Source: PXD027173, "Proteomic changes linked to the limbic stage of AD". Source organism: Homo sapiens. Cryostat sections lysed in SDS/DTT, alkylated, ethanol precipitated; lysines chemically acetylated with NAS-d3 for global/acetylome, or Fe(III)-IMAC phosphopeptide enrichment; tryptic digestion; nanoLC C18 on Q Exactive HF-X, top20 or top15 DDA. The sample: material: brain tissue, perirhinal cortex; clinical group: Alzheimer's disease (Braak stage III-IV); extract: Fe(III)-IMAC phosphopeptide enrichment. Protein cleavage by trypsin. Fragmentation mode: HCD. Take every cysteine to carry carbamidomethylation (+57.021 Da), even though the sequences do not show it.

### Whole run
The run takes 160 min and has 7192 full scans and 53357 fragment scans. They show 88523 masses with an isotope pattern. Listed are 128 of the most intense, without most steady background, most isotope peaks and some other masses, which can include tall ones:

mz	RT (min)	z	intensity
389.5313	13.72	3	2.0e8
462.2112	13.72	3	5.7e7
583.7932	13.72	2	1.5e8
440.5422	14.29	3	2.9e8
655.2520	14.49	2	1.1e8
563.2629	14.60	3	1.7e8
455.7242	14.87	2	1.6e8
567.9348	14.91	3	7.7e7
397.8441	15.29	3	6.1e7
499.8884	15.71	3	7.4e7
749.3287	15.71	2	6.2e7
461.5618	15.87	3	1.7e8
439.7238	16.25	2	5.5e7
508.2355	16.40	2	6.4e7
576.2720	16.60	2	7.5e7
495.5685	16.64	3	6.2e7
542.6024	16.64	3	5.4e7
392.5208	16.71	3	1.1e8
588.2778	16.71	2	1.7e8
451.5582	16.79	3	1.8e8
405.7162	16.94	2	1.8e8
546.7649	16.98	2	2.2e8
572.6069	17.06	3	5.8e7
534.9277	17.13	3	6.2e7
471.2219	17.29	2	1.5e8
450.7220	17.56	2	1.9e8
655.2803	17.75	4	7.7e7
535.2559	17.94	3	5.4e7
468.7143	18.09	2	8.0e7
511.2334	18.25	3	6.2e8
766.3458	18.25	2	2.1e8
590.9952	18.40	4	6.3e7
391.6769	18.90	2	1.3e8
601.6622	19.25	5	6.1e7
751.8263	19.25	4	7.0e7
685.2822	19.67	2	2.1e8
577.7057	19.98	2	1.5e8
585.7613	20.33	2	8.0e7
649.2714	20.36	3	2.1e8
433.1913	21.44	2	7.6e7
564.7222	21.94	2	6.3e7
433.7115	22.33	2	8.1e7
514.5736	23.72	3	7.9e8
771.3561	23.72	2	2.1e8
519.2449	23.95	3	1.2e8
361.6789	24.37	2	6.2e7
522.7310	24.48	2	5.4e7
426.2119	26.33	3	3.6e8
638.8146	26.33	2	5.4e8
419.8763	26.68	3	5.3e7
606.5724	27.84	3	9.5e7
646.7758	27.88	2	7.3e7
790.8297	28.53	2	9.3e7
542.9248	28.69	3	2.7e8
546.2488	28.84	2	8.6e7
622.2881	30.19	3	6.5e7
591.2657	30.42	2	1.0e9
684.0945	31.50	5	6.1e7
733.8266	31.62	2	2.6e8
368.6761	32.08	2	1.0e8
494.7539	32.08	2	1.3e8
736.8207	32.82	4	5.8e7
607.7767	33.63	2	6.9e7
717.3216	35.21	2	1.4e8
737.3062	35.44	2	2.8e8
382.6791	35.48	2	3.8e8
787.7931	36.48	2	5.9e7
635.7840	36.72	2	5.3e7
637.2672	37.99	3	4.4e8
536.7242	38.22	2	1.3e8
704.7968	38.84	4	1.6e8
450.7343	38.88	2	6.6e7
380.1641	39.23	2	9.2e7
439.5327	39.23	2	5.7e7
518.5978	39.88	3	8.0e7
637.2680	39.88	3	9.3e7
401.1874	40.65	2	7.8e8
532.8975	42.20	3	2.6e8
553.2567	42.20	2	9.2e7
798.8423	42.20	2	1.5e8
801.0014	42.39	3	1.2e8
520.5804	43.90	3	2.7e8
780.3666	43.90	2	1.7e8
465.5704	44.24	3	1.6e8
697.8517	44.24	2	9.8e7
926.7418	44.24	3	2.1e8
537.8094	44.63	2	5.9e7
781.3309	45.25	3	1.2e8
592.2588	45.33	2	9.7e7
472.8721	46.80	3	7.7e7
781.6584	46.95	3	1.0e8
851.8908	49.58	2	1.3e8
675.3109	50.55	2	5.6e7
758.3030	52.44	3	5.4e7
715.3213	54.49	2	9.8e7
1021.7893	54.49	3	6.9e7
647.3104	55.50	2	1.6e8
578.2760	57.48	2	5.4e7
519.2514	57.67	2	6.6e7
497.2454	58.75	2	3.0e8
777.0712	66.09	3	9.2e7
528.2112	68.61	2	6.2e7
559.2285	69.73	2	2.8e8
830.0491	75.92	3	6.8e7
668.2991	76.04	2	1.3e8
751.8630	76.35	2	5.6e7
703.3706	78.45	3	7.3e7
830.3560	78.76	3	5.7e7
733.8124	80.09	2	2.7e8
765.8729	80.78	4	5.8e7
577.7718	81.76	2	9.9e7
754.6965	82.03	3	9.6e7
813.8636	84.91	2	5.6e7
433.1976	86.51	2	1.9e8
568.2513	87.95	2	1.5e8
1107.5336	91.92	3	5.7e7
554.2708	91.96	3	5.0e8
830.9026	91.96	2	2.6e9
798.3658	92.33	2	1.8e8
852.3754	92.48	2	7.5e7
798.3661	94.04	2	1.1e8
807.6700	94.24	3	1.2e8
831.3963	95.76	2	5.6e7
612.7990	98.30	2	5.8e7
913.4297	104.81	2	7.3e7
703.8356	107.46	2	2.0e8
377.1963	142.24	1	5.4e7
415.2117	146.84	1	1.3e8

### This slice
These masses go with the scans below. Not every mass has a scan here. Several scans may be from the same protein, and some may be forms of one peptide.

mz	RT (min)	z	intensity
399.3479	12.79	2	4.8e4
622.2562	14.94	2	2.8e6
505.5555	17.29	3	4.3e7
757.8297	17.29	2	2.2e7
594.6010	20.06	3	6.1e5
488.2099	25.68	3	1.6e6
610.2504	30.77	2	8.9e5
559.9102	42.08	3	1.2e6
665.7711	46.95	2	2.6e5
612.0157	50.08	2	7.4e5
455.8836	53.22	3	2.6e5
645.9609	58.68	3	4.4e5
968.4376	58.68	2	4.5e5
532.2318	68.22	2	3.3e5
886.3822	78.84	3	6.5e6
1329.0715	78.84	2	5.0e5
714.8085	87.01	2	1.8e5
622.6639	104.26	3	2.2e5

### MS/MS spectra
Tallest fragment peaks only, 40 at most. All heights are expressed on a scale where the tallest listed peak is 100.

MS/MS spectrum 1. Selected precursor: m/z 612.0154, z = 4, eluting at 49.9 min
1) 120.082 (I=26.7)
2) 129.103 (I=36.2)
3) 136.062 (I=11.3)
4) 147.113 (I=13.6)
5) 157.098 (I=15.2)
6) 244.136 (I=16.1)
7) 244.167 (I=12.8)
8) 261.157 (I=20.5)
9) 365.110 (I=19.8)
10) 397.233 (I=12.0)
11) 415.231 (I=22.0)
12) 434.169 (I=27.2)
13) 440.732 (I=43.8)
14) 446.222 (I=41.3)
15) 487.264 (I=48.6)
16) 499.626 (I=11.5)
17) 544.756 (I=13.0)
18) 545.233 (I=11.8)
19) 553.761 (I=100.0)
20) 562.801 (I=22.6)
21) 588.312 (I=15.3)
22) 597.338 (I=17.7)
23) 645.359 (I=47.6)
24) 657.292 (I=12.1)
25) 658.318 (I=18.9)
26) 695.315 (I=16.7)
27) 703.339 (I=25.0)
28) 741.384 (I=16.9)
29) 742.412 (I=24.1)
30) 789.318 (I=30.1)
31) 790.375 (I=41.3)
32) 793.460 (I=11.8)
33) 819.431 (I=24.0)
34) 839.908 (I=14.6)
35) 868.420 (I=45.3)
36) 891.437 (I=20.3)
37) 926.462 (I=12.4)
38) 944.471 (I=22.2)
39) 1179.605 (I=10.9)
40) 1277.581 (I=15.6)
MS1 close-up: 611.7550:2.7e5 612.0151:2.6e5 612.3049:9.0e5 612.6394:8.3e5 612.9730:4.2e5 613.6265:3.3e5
Putative IDs:
1. ERDSGLEDGRES(+79.97)PSFDTPSQR (confidence 85%)
From: Sodium-driven chloride bicarbonate exchanger (SLC4A10, Q6U841)
Annotated peaks:
120.082 → imm F
244.136 → y4 2+
487.264 → y4
545.233 → b5
588.312 → y5
657.292 → b12-H3PO4 2+
658.318 → b6
703.339 → y6
789.318 → b14-H2O 2+

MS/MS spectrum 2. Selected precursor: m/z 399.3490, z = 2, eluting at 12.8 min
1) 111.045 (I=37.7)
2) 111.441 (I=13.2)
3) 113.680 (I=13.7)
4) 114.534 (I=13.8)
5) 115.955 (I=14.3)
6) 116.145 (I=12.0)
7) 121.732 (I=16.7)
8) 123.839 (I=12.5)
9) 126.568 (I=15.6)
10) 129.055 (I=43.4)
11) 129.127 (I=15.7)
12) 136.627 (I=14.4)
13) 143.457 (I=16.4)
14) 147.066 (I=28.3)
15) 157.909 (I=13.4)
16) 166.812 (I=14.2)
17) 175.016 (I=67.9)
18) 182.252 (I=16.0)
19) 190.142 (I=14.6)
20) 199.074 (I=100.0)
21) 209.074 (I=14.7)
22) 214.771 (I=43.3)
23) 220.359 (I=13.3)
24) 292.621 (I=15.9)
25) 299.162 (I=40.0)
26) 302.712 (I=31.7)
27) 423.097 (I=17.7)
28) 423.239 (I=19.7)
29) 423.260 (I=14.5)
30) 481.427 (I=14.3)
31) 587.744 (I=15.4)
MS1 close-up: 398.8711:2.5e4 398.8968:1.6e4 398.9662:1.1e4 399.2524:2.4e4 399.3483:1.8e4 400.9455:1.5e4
Putative IDs: none found

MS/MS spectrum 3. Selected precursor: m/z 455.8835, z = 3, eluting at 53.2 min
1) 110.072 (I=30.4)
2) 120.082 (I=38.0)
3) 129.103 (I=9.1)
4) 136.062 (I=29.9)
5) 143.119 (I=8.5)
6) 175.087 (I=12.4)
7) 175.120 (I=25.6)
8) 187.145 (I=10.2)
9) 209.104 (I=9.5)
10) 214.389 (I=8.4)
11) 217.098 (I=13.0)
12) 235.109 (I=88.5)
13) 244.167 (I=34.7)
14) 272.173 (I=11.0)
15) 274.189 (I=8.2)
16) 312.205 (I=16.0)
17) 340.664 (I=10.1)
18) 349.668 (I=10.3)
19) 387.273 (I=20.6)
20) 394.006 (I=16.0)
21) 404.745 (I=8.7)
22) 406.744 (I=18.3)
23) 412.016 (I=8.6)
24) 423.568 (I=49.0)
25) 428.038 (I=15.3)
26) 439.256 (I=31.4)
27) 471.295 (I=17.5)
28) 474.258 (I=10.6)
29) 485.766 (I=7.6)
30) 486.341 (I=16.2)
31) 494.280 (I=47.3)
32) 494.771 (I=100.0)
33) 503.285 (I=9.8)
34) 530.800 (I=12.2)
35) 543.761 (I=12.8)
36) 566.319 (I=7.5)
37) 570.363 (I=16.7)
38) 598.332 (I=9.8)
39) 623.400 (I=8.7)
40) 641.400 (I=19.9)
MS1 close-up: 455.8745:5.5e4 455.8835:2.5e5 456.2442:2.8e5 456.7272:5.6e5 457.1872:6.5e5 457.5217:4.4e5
Putative IDs:
1. DFQS(+79.97)GQHVIVR (confidence 99%)
From: Vesicle-fusing ATPase (NSF, P46459)
Annotated peaks:
110.072 → imm H
120.082 → imm F
175.120 → y1
235.109 → a2
274.189 → y2
312.205 → y5 2+
387.273 → y3
404.745 → y7 2+
439.256 → y8-H3PO4 2+
486.341 → y4
503.285 → y9-H3PO4 2+
543.761 → y9-NH3 2+
623.400 → y5

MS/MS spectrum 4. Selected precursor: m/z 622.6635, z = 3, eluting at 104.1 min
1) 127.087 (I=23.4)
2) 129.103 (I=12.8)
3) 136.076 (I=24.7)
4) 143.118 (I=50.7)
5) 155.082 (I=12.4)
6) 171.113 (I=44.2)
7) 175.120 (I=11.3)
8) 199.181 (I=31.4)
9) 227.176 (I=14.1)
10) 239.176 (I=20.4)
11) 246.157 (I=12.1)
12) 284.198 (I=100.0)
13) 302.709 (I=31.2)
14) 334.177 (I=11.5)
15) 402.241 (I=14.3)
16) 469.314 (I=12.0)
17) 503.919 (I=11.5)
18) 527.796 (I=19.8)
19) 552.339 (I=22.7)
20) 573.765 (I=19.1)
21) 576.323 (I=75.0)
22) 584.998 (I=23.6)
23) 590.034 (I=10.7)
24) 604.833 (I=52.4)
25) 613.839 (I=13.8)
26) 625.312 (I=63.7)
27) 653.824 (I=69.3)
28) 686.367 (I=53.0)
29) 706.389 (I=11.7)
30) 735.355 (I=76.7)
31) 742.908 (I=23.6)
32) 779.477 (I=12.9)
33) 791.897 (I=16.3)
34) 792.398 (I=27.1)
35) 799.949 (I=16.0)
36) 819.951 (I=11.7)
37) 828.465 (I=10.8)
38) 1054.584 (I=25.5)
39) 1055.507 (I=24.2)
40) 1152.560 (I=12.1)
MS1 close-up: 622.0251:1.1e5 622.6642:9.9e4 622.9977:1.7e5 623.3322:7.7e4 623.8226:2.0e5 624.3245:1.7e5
Putative IDs:
1. GILLYGPPGCGKT(+79.97)LLAR (confidence 99%)
From: Vesicle-fusing ATPase (NSF, P46459)
Annotated peaks:
127.087 → internal-GP-CO
136.076 → imm Y
143.118 → a2
155.082 → internal-GP
171.113 → b2
175.120 → y1
199.181 → internal-IL-CO
227.176 → internal-IL
246.157 → y2
284.198 → b3
334.177 → internal-LYG
527.796 → y10-H3PO4 2+
576.323 → y11-H3PO4 2+
604.833 → y12-H3PO4 2+
625.312 → y11 2+
653.824 → y12 2+
686.367 → y13-H3PO4 2+
735.355 → y13 2+
742.908 → y14-H3PO4 2+
791.897 → y14 2+
792.398 → y14 2+ isotope
1054.584 → y10-H3PO4
1055.507 → y9
1152.560 → y10

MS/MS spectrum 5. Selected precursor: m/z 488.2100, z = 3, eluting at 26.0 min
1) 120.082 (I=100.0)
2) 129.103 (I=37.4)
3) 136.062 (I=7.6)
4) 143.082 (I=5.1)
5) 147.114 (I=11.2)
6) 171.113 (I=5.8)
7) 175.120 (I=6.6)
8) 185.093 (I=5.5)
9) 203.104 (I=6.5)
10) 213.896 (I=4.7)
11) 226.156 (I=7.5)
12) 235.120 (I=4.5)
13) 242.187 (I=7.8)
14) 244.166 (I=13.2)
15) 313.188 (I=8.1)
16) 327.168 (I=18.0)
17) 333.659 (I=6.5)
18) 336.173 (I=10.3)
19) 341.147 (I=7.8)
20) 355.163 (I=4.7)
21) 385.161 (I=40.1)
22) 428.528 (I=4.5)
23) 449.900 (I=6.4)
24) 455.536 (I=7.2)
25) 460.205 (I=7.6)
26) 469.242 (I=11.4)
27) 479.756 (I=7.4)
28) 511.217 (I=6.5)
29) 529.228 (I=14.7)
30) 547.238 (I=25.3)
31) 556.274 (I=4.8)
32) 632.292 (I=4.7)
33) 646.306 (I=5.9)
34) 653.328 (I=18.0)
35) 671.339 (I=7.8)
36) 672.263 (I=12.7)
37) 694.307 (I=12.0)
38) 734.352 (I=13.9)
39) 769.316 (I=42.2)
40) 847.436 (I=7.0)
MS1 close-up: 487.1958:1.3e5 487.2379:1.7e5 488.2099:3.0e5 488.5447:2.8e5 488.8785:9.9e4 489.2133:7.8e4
Putative IDs:
1. DKESSFPSKSS(+79.97)PS (confidence 65%)
2. DKESSFPSKS(+79.97)SPS (confidence 15%)
3. DKESSFPS(+79.97)KSSPS (confidence 5%)
Localization is not certain.
From: Sodium-driven chloride bicarbonate exchanger (SLC4A10, Q6U841)
Annotated peaks (best match):
120.082 → imm F
185.093 → y2-H2O
203.104 → y2
313.188 → internal-PSK
336.173 → y7-H3PO4 2+
355.163 → b3-H2O
385.161 → y7 2+
460.205 → b4
529.228 → b5-H2O
547.238 → b5
671.339 → y7-H3PO4
672.263 → y6
694.307 → b6
769.316 → y7

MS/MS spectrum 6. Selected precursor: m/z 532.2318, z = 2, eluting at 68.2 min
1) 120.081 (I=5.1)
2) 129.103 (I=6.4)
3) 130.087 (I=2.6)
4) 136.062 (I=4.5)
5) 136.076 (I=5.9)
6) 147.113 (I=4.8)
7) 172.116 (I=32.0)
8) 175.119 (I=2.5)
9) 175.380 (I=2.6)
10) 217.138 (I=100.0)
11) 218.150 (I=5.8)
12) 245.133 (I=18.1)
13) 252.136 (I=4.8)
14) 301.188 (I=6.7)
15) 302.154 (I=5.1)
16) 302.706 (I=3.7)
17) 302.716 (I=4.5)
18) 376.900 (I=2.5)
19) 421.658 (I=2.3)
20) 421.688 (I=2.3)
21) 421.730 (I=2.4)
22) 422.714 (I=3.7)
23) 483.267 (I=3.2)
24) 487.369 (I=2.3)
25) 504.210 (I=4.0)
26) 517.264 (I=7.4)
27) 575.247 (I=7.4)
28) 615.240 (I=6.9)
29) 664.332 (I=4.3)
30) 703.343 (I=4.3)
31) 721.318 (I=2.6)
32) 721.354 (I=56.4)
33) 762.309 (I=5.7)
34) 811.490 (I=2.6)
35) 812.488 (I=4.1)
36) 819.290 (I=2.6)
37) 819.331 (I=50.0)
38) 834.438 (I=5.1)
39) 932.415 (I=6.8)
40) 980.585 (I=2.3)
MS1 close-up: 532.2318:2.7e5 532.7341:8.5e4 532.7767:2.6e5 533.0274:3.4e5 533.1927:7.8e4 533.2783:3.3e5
Putative IDs:
1. MIGFSET(+79.97)AK (confidence 70%)
2. MIGFS(+79.97)ETAK (confidence 25%)
Localization is not certain.
From: Vesicle-fusing ATPase (NSF, P46459)
Annotated peaks (best match):
120.081 → imm F
129.103 → y1-H2O
130.087 → y1-NH3
147.113 → y1
217.138 → a2
218.150 → y2
245.133 → b2
301.188 → y3-H3PO4
302.154 → b3
517.264 → y5-H3PO4
615.240 → y5
664.332 → y6-H3PO4
721.354 → y7-H3PO4
762.309 → y6
819.331 → y7
834.438 → y8-H3PO4
932.415 → y8

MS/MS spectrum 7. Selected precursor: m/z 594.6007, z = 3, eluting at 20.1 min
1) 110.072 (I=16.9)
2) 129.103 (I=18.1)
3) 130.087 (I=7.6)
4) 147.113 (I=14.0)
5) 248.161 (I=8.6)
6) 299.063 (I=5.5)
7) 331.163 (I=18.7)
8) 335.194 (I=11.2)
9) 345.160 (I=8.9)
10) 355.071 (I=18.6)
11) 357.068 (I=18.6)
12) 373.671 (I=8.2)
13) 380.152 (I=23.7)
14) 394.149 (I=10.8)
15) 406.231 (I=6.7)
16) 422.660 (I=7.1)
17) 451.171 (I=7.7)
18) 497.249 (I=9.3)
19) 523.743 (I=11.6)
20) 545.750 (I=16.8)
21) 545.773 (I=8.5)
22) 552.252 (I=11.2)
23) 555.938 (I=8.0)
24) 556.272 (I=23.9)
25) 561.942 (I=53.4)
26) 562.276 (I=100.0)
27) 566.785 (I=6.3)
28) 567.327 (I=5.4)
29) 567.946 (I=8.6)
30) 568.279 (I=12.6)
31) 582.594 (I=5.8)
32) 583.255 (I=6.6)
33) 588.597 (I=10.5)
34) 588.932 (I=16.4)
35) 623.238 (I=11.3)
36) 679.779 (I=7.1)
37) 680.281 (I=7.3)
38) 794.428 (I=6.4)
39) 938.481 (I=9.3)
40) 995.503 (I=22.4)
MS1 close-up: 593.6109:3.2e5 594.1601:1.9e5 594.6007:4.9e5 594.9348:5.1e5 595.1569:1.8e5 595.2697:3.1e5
Putative IDs:
1. (-17.03)-QRSS(+79.97)QHGGSSTSLASTK (confidence 50%)
2. (-17.03)-QRS(+79.97)SQHGGSSTSLASTK (confidence 50%)
Localization is not certain.
From: Serine/threonine-protein kinase DCLK1 (DCLK1, O15075)
Annotated peaks (best match):
110.072 → imm H
129.103 → y1-H2O
130.087 → y1-NH3
147.113 → y1
248.161 → y2
335.194 → y3
345.160 → b6-H3PO4 2+
373.671 → b7-H3PO4 2+
394.149 → b6 2+
406.231 → y4
422.660 → b7 2+
451.171 → b8 2+
552.252 → b5-H3PO4
561.942 → precursor-H3PO4 3+
562.276 → precursor-H3PO4 3+ isotope
566.785 → y12 2+
583.255 → b12-H3PO4 2+
588.597 → precursor-H2O 3+
588.932 → precursor-H2O 3+ isotope
623.238 → b12-H2O 2+
679.779 → b13-H2O 2+
680.281 → b13-H2O 2+ isotope
794.428 → y8
938.481 → y10
995.503 → y11

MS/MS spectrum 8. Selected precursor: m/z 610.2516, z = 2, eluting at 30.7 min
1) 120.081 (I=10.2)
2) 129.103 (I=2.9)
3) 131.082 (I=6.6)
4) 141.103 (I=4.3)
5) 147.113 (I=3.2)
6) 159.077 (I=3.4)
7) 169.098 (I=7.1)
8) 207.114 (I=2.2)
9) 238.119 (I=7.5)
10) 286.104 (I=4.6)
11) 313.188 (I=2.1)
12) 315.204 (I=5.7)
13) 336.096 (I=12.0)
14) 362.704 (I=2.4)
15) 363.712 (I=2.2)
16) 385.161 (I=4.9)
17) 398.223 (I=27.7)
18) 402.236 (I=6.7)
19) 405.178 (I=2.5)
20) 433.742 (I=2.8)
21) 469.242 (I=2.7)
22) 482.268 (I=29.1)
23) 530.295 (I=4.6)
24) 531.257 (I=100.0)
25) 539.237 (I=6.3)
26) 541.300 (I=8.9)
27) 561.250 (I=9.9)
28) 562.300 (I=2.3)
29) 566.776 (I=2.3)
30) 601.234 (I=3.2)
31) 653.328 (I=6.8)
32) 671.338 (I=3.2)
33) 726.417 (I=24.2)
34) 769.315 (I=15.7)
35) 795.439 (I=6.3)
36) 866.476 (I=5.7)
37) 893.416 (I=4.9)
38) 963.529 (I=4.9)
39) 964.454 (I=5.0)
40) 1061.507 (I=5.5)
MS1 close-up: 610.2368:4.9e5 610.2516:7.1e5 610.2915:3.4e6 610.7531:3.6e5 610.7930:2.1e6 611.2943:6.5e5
Putative IDs:
1. ESSFPSKSS(+79.97)PS (confidence 50%)
2. ESSFPSKSSPS(+79.97) (confidence 5%)
Localization is not certain.
From: Sodium-driven chloride bicarbonate exchanger (SLC4A10, Q6U841), if the peptide is right
Annotated peaks (best match):
120.081 → imm F
286.104 → b3-H2O
385.161 → y7 2+
561.250 → precursor-H3PO4 2+
601.234 → precursor-H2O 2+
671.338 → y7-H3PO4
769.315 → y7

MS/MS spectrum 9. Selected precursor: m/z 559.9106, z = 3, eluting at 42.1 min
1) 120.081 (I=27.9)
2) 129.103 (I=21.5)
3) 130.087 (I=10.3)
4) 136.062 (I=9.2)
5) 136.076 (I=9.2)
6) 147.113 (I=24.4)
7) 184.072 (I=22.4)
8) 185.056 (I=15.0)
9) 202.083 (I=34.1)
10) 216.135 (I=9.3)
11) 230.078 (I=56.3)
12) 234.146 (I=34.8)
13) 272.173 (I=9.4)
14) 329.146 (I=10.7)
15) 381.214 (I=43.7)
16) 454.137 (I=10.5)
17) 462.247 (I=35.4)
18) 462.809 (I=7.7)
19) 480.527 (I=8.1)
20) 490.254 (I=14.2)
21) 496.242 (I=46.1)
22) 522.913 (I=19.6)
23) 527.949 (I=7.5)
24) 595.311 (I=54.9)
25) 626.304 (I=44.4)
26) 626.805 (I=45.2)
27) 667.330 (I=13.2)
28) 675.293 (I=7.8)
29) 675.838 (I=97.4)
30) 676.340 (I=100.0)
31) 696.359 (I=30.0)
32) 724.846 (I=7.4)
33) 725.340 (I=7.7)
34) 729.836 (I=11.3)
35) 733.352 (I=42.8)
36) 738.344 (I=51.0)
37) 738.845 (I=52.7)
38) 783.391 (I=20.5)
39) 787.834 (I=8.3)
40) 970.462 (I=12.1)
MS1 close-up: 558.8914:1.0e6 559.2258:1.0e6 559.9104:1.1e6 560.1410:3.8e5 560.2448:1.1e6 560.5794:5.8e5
Putative IDs:
1. NDVS(+79.97)RENSTVDFSK (confidence 90%)
2. NDVSRENS(+79.97)TVDFSK (confidence 5%)
Localization is not certain.
From: Sodium-driven chloride bicarbonate exchanger (SLC4A10, Q6U841)
Annotated peaks (best match):
120.081 → imm F
129.103 → y1-H2O
130.087 → y1-NH3
147.113 → y1
202.083 → a2
216.135 → y2-H2O
230.078 → b2
234.146 → y2
329.146 → b3
381.214 → y3
496.242 → y4
595.311 → y5
626.304 → y11-H3PO4 2+
626.805 → y11-H3PO4 2+ isotope
675.293 → y11 2+
675.838 → y12-H3PO4 2+
676.340 → y12-H3PO4 2+ isotope
696.359 → y6
733.352 → y13-H3PO4 2+
783.391 → y7

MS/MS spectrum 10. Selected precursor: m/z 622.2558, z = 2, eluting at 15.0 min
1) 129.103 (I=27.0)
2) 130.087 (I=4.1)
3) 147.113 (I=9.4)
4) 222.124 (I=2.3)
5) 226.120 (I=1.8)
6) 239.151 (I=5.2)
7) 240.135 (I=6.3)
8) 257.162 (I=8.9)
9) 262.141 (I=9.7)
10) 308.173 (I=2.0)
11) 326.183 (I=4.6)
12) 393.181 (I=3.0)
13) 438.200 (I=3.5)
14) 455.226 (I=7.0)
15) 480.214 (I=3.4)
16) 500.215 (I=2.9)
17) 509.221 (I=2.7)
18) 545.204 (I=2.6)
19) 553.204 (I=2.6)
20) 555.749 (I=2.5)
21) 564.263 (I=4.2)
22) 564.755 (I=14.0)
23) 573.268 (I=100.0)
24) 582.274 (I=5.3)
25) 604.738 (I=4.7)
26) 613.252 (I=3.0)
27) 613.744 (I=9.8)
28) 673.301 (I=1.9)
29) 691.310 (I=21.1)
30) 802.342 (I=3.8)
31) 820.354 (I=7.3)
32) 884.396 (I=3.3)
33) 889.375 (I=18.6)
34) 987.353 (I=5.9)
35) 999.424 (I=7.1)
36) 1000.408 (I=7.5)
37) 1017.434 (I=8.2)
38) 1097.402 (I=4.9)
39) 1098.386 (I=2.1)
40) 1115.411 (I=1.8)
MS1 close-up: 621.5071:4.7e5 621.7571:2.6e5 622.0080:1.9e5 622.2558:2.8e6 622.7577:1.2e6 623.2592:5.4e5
Putative IDs:
1. KQS(+79.97)EPNSMDK (confidence 99%)
From: Sodium-driven chloride bicarbonate exchanger (SLC4A10, Q6U841)
Annotated peaks:
129.103 → y1-H2O
130.087 → y1-NH3
147.113 → y1
239.151 → b2-H2O
240.135 → b2-NH3
257.162 → b2
262.141 → y2
326.183 → b3-H3PO4
393.181 → y3
455.226 → b4-H3PO4
480.214 → y4
500.215 → b9-H3PO4 2+
509.221 → y9-H3PO4 2+
545.204 → internal-PNSMD
553.204 → b4
573.268 → precursor-H3PO4 2+
613.252 → precursor-H2O 2+
613.744 → precursor-NH3 2+
673.301 → y6-H2O
691.310 → y6
802.342 → y7-H2O
820.354 → y7
884.396 → b8-H3PO4
889.375 → y8-H3PO4
987.353 → y8
999.424 → b9-H3PO4
1017.434 → y9-H3PO4
1097.402 → b9
1098.386 → y9-NH3
1115.411 → y9

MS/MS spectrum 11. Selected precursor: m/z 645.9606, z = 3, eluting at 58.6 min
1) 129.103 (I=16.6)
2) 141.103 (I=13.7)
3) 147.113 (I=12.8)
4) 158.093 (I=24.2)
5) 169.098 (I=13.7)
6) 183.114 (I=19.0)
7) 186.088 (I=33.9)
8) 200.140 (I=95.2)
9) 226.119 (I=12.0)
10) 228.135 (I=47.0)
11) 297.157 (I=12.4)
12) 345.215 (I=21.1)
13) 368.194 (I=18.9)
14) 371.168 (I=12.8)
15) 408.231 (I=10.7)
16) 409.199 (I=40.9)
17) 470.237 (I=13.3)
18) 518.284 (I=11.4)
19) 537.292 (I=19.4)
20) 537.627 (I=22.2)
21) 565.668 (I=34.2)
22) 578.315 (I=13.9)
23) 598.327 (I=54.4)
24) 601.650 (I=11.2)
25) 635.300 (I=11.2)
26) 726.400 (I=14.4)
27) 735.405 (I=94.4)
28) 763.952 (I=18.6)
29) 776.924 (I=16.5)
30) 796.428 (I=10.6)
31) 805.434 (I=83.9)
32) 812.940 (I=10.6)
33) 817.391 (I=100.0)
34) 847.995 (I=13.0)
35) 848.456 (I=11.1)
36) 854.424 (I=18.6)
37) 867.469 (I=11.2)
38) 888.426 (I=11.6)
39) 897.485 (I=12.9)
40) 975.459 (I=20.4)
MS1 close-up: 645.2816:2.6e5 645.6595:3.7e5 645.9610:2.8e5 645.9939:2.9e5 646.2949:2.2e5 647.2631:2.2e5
Putative IDs:
1. NAGQVVS(+79.97)PQSAPACVENK (confidence 90%)
From: Sodium-driven chloride bicarbonate exchanger (SLC4A10, Q6U841)
Annotated peaks:
129.103 → y1-H2O
147.113 → y1
158.093 → a2
186.088 → b2
371.168 → b4
409.199 → y7 2+
470.237 → b5
635.300 → y12-H3PO4 2+
817.391 → y7
888.426 → y8
975.459 → y9

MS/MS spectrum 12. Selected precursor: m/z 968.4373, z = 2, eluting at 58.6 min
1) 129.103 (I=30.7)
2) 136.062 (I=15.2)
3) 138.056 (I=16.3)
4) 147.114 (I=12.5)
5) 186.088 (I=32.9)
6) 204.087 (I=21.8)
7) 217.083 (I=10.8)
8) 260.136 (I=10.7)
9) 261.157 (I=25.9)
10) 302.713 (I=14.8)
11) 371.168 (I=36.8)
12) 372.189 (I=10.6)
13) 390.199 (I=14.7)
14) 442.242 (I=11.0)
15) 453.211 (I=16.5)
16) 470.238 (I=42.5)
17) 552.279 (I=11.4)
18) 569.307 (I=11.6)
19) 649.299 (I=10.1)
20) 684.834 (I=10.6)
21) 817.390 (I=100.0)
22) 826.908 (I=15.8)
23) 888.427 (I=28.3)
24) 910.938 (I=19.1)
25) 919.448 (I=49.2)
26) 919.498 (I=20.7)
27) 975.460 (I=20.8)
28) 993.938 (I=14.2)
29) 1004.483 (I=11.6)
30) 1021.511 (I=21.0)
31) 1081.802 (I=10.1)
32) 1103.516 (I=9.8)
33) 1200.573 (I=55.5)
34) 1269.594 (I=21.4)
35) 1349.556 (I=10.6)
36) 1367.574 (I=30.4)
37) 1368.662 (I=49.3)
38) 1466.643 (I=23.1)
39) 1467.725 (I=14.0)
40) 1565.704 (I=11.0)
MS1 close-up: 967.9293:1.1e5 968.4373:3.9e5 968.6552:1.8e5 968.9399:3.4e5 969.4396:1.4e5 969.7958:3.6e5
Same neutral mass as scan 11, in a different charge state and at about the same time. Recurring here: scan 11's b2, b4, b5, y1, y7, y8 and y9.
Putative IDs:
1. NAGQVVS(+79.97)PQSAPACVENK (confidence 99%)
From: Sodium-driven chloride bicarbonate exchanger (SLC4A10, Q6U841)
Annotated peaks:
129.103 → y1-H2O
147.114 → y1
186.088 → b2
261.157 → y2
371.168 → b4
372.189 → y3-H2O
390.199 → y3
442.242 → a5
453.211 → b5-NH3
470.238 → b5
552.279 → b6-NH3
569.307 → b6
649.299 → y5
684.834 → y13-H3PO4 2+
817.390 → y7
826.908 → y16-H3PO4 2+
888.427 → y8
919.448 → precursor-H3PO4 2+
975.460 → y9
1021.511 → b11-H3PO4
1103.516 → y10
1200.573 → y11
1269.594 → y12-H3PO4
1349.556 → y12-H2O
1367.574 → y12
1368.662 → y13-H3PO4
1466.643 → y13
1467.725 → y14-H3PO4
1565.704 → y14

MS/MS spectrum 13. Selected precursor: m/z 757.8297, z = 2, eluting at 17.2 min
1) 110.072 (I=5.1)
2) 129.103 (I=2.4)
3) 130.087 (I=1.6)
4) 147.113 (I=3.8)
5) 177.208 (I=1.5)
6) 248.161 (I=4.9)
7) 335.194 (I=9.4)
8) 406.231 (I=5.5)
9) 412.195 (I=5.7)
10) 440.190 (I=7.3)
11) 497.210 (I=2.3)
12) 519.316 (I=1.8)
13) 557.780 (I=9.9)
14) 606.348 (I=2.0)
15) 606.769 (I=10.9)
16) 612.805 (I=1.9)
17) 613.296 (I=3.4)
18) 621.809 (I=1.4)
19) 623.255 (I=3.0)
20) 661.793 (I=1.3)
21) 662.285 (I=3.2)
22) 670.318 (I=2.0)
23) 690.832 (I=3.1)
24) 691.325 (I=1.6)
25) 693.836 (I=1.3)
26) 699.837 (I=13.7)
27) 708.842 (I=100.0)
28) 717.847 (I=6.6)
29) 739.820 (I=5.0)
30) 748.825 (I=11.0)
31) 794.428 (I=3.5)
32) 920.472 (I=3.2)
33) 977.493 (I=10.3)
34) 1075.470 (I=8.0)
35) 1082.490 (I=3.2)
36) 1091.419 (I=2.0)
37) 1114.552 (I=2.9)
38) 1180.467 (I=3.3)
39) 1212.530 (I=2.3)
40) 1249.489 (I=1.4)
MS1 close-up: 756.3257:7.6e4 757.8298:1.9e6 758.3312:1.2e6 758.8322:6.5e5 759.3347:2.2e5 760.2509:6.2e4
Putative IDs:
1. SSQHGGS(+79.97)STSLASTK (confidence 95%)
From: Serine/threonine-protein kinase DCLK1 (DCLK1, O15075)
Annotated peaks:
110.072 → imm H
129.103 → y1-H2O
130.087 → y1-NH3
147.113 → y1
248.161 → y2
335.194 → y3
406.231 → y4
412.195 → a4
440.190 → b4
497.210 → b5
519.316 → y5
557.780 → y12-H3PO4 2+
606.348 → y6
606.769 → y12 2+
621.809 → y13-H3PO4 2+
623.255 → b7-H3PO4
661.793 → y13-H2O 2+
662.285 → y13-NH3 2+
708.842 → precursor-H3PO4 2+
748.825 → precursor-H2O 2+
794.428 → y8
920.472 → y10-H3PO4
977.493 → y11-H3PO4
1075.470 → y11
1082.490 → b12-H3PO4
1091.419 → b11-H2O
1114.552 → y12-H3PO4
1180.467 → b12
1212.530 → y12
1249.489 → b13-H2O

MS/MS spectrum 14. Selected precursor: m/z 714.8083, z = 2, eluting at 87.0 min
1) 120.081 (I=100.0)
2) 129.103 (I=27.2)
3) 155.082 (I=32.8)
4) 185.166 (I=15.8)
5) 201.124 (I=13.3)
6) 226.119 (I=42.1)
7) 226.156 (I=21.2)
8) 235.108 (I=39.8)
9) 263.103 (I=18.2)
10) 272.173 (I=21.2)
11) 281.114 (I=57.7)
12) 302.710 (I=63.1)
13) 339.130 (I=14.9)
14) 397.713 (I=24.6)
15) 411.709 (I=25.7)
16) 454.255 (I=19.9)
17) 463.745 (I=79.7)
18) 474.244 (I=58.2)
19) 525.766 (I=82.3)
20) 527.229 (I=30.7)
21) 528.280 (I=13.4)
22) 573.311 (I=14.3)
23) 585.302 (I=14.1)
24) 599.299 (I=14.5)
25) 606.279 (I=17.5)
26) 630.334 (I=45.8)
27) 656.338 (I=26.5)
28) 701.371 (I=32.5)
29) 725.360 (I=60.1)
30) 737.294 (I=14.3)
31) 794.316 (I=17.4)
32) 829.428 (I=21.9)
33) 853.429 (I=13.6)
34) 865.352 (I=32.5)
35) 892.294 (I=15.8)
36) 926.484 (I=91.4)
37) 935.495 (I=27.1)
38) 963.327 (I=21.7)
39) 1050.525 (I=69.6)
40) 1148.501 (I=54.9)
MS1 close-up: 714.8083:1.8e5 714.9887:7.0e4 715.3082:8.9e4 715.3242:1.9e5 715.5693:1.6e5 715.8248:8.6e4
Putative IDs:
1. LREEGAS(+79.97)PLDFD (confidence 99%)
From: Vesicle-fusing ATPase (NSF, P46459)
Annotated peaks:
120.081 → imm F
263.103 → y2-H2O
281.114 → y2
411.709 → b8-H3PO4 2+
525.766 → b10-H3PO4 2+
528.280 → b4
585.302 → b5
599.299 → b11-H3PO4 2+
606.279 → y5
656.338 → b6
725.360 → b7-H3PO4
935.495 → b9-H3PO4
1050.525 → b10-H3PO4
1148.501 → b10

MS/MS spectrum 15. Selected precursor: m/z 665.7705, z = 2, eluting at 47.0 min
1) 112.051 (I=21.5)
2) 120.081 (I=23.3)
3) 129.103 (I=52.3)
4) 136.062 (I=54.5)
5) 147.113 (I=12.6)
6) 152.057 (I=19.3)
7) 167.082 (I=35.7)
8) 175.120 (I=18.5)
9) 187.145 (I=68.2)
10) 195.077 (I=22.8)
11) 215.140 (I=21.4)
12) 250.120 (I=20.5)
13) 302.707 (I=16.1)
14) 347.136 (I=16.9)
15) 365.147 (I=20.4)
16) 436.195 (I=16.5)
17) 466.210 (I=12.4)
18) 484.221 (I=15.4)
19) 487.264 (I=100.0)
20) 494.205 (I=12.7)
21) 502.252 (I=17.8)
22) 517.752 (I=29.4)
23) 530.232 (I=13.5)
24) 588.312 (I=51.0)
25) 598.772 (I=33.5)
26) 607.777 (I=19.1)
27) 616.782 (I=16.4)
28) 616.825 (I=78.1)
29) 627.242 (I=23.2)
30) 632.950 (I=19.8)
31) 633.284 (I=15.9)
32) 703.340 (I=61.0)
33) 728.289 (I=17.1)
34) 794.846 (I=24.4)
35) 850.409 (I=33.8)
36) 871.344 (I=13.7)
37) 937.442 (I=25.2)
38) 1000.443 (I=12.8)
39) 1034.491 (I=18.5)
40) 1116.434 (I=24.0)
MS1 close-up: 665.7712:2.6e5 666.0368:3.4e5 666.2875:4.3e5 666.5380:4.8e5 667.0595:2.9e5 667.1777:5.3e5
Relative to scan 1, the neutral mass is about 1114.51 Da lighter. Shared peaks include that scan's y4, y5 and y6.
Putative IDs:
1. ES(+79.97)PSFDTPSQR (confidence 99%)
From: Sodium-driven chloride bicarbonate exchanger (SLC4A10, Q6U841)
Annotated peaks:
120.081 → imm F
175.120 → y1
487.264 → y4
517.752 → y9 2+
530.232 → b5-H3PO4
588.312 → y5
616.782 → precursor-H3PO4 2+
703.340 → y6
850.409 → y7
937.442 → y8
1034.491 → y9

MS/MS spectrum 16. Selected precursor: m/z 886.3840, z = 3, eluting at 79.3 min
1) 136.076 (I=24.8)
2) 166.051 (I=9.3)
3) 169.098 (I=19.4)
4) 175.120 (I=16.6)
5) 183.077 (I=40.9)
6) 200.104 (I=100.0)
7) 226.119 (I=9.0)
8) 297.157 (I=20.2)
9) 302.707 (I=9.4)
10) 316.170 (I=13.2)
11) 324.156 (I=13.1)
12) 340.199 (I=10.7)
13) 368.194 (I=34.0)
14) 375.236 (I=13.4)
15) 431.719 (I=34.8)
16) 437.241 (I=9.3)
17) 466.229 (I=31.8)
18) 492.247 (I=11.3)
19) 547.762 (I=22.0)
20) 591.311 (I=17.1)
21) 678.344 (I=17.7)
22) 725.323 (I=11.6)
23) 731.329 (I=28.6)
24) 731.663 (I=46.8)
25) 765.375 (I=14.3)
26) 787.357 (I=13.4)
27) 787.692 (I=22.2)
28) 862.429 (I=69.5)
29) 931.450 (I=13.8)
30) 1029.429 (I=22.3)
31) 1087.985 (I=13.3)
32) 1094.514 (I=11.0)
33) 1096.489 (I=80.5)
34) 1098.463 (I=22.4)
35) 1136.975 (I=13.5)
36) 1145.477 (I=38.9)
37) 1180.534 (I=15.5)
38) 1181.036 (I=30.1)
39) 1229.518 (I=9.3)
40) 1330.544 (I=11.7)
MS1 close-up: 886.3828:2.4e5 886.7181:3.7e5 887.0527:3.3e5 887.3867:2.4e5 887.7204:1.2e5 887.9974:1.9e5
Putative IDs:
1. AQPAPPELNSESEDYS(+79.97)PSSSETVR (confidence 90%)
From: Serine/threonine-protein kinase DCLK1 (DCLK1, O15075)
Annotated peaks:
136.076 → imm Y
169.098 → internal-PA
175.120 → y1
183.077 → b2-NH3
200.104 → b2
226.119 → internal-QP
297.157 → b3
324.156 → internal-PPE
340.199 → a4
368.194 → b4
375.236 → y3
431.719 → y8 2+
437.241 → internal-PPEL
466.229 → y9-H3PO4 2+
492.247 → internal-PAPPE
547.762 → y10-H3PO4 2+
591.311 → y5
678.344 → y6
765.375 → y7
862.429 → y8
931.450 → y9-H3PO4
1029.429 → y9
1094.514 → y10-H3PO4
1096.489 → y20-H3PO4 2+
1145.477 → y20 2+
1180.534 → y22-H3PO4 2+
1181.036 → y22-H3PO4 2+ isotope
1229.518 → y22 2+

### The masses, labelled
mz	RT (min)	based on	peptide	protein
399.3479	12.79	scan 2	unknown	-
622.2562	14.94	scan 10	KQS(+79.97)EPNSMDK	SLC4A10
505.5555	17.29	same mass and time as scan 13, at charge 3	SSQHGGS(+79.97)STSLASTK	DCLK1
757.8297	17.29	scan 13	SSQHGGS(+79.97)STSLASTK	DCLK1
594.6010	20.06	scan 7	(-17.03)-QRSS(+79.97)QHGGSSTSLASTK (site uncertain)	DCLK1
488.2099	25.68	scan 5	DKESSFPSKSS(+79.97)PS (site uncertain)	SLC4A10
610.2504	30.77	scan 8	ESSFPSKSS(+79.97)PS (only a guess)	SLC4A10, if the peptide is right
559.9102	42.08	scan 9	NDVS(+79.97)RENSTVDFSK (site uncertain)	SLC4A10
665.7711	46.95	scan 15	ES(+79.97)PSFDTPSQR	SLC4A10
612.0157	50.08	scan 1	ERDSGLEDGRES(+79.97)PSFDTPSQR	SLC4A10
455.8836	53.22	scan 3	DFQS(+79.97)GQHVIVR	NSF
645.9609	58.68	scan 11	NAGQVVS(+79.97)PQSAPACVENK	SLC4A10
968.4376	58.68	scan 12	NAGQVVS(+79.97)PQSAPACVENK	SLC4A10
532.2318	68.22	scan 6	MIGFSET(+79.97)AK (site uncertain)	NSF
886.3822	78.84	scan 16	AQPAPPELNSESEDYS(+79.97)PSSSETVR	DCLK1
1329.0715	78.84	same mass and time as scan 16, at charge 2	AQPAPPELNSESEDYS(+79.97)PSSSETVR	DCLK1
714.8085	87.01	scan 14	LREEGAS(+79.97)PLDFD	NSF
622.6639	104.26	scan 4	GILLYGPPGCGKT(+79.97)LLAR	NSF

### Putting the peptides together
- Scans 1, 5, 9, 10, 11, 12 and 15: 6 peptides of Sodium-driven chloride bicarbonate exchanger (SLC4A10, Q6U841). These scans cover residues 78-98, 245-286 and 1106-1118 of its 1118 residues. Scan 8 may belong here too.
- Scans 3, 4, 6 and 14: 4 peptides of Vesicle-fusing ATPase (NSF, P46459). These scans cover residues 28-38, 255-271, 573-581 and 733-744 of its 744 residues.
- Scans 7, 13 and 16: 3 peptides of Serine/threonine-protein kinase DCLK1 (DCLK1, O15075). These scans cover residues 344-360 and 711-734 of its 740 residues.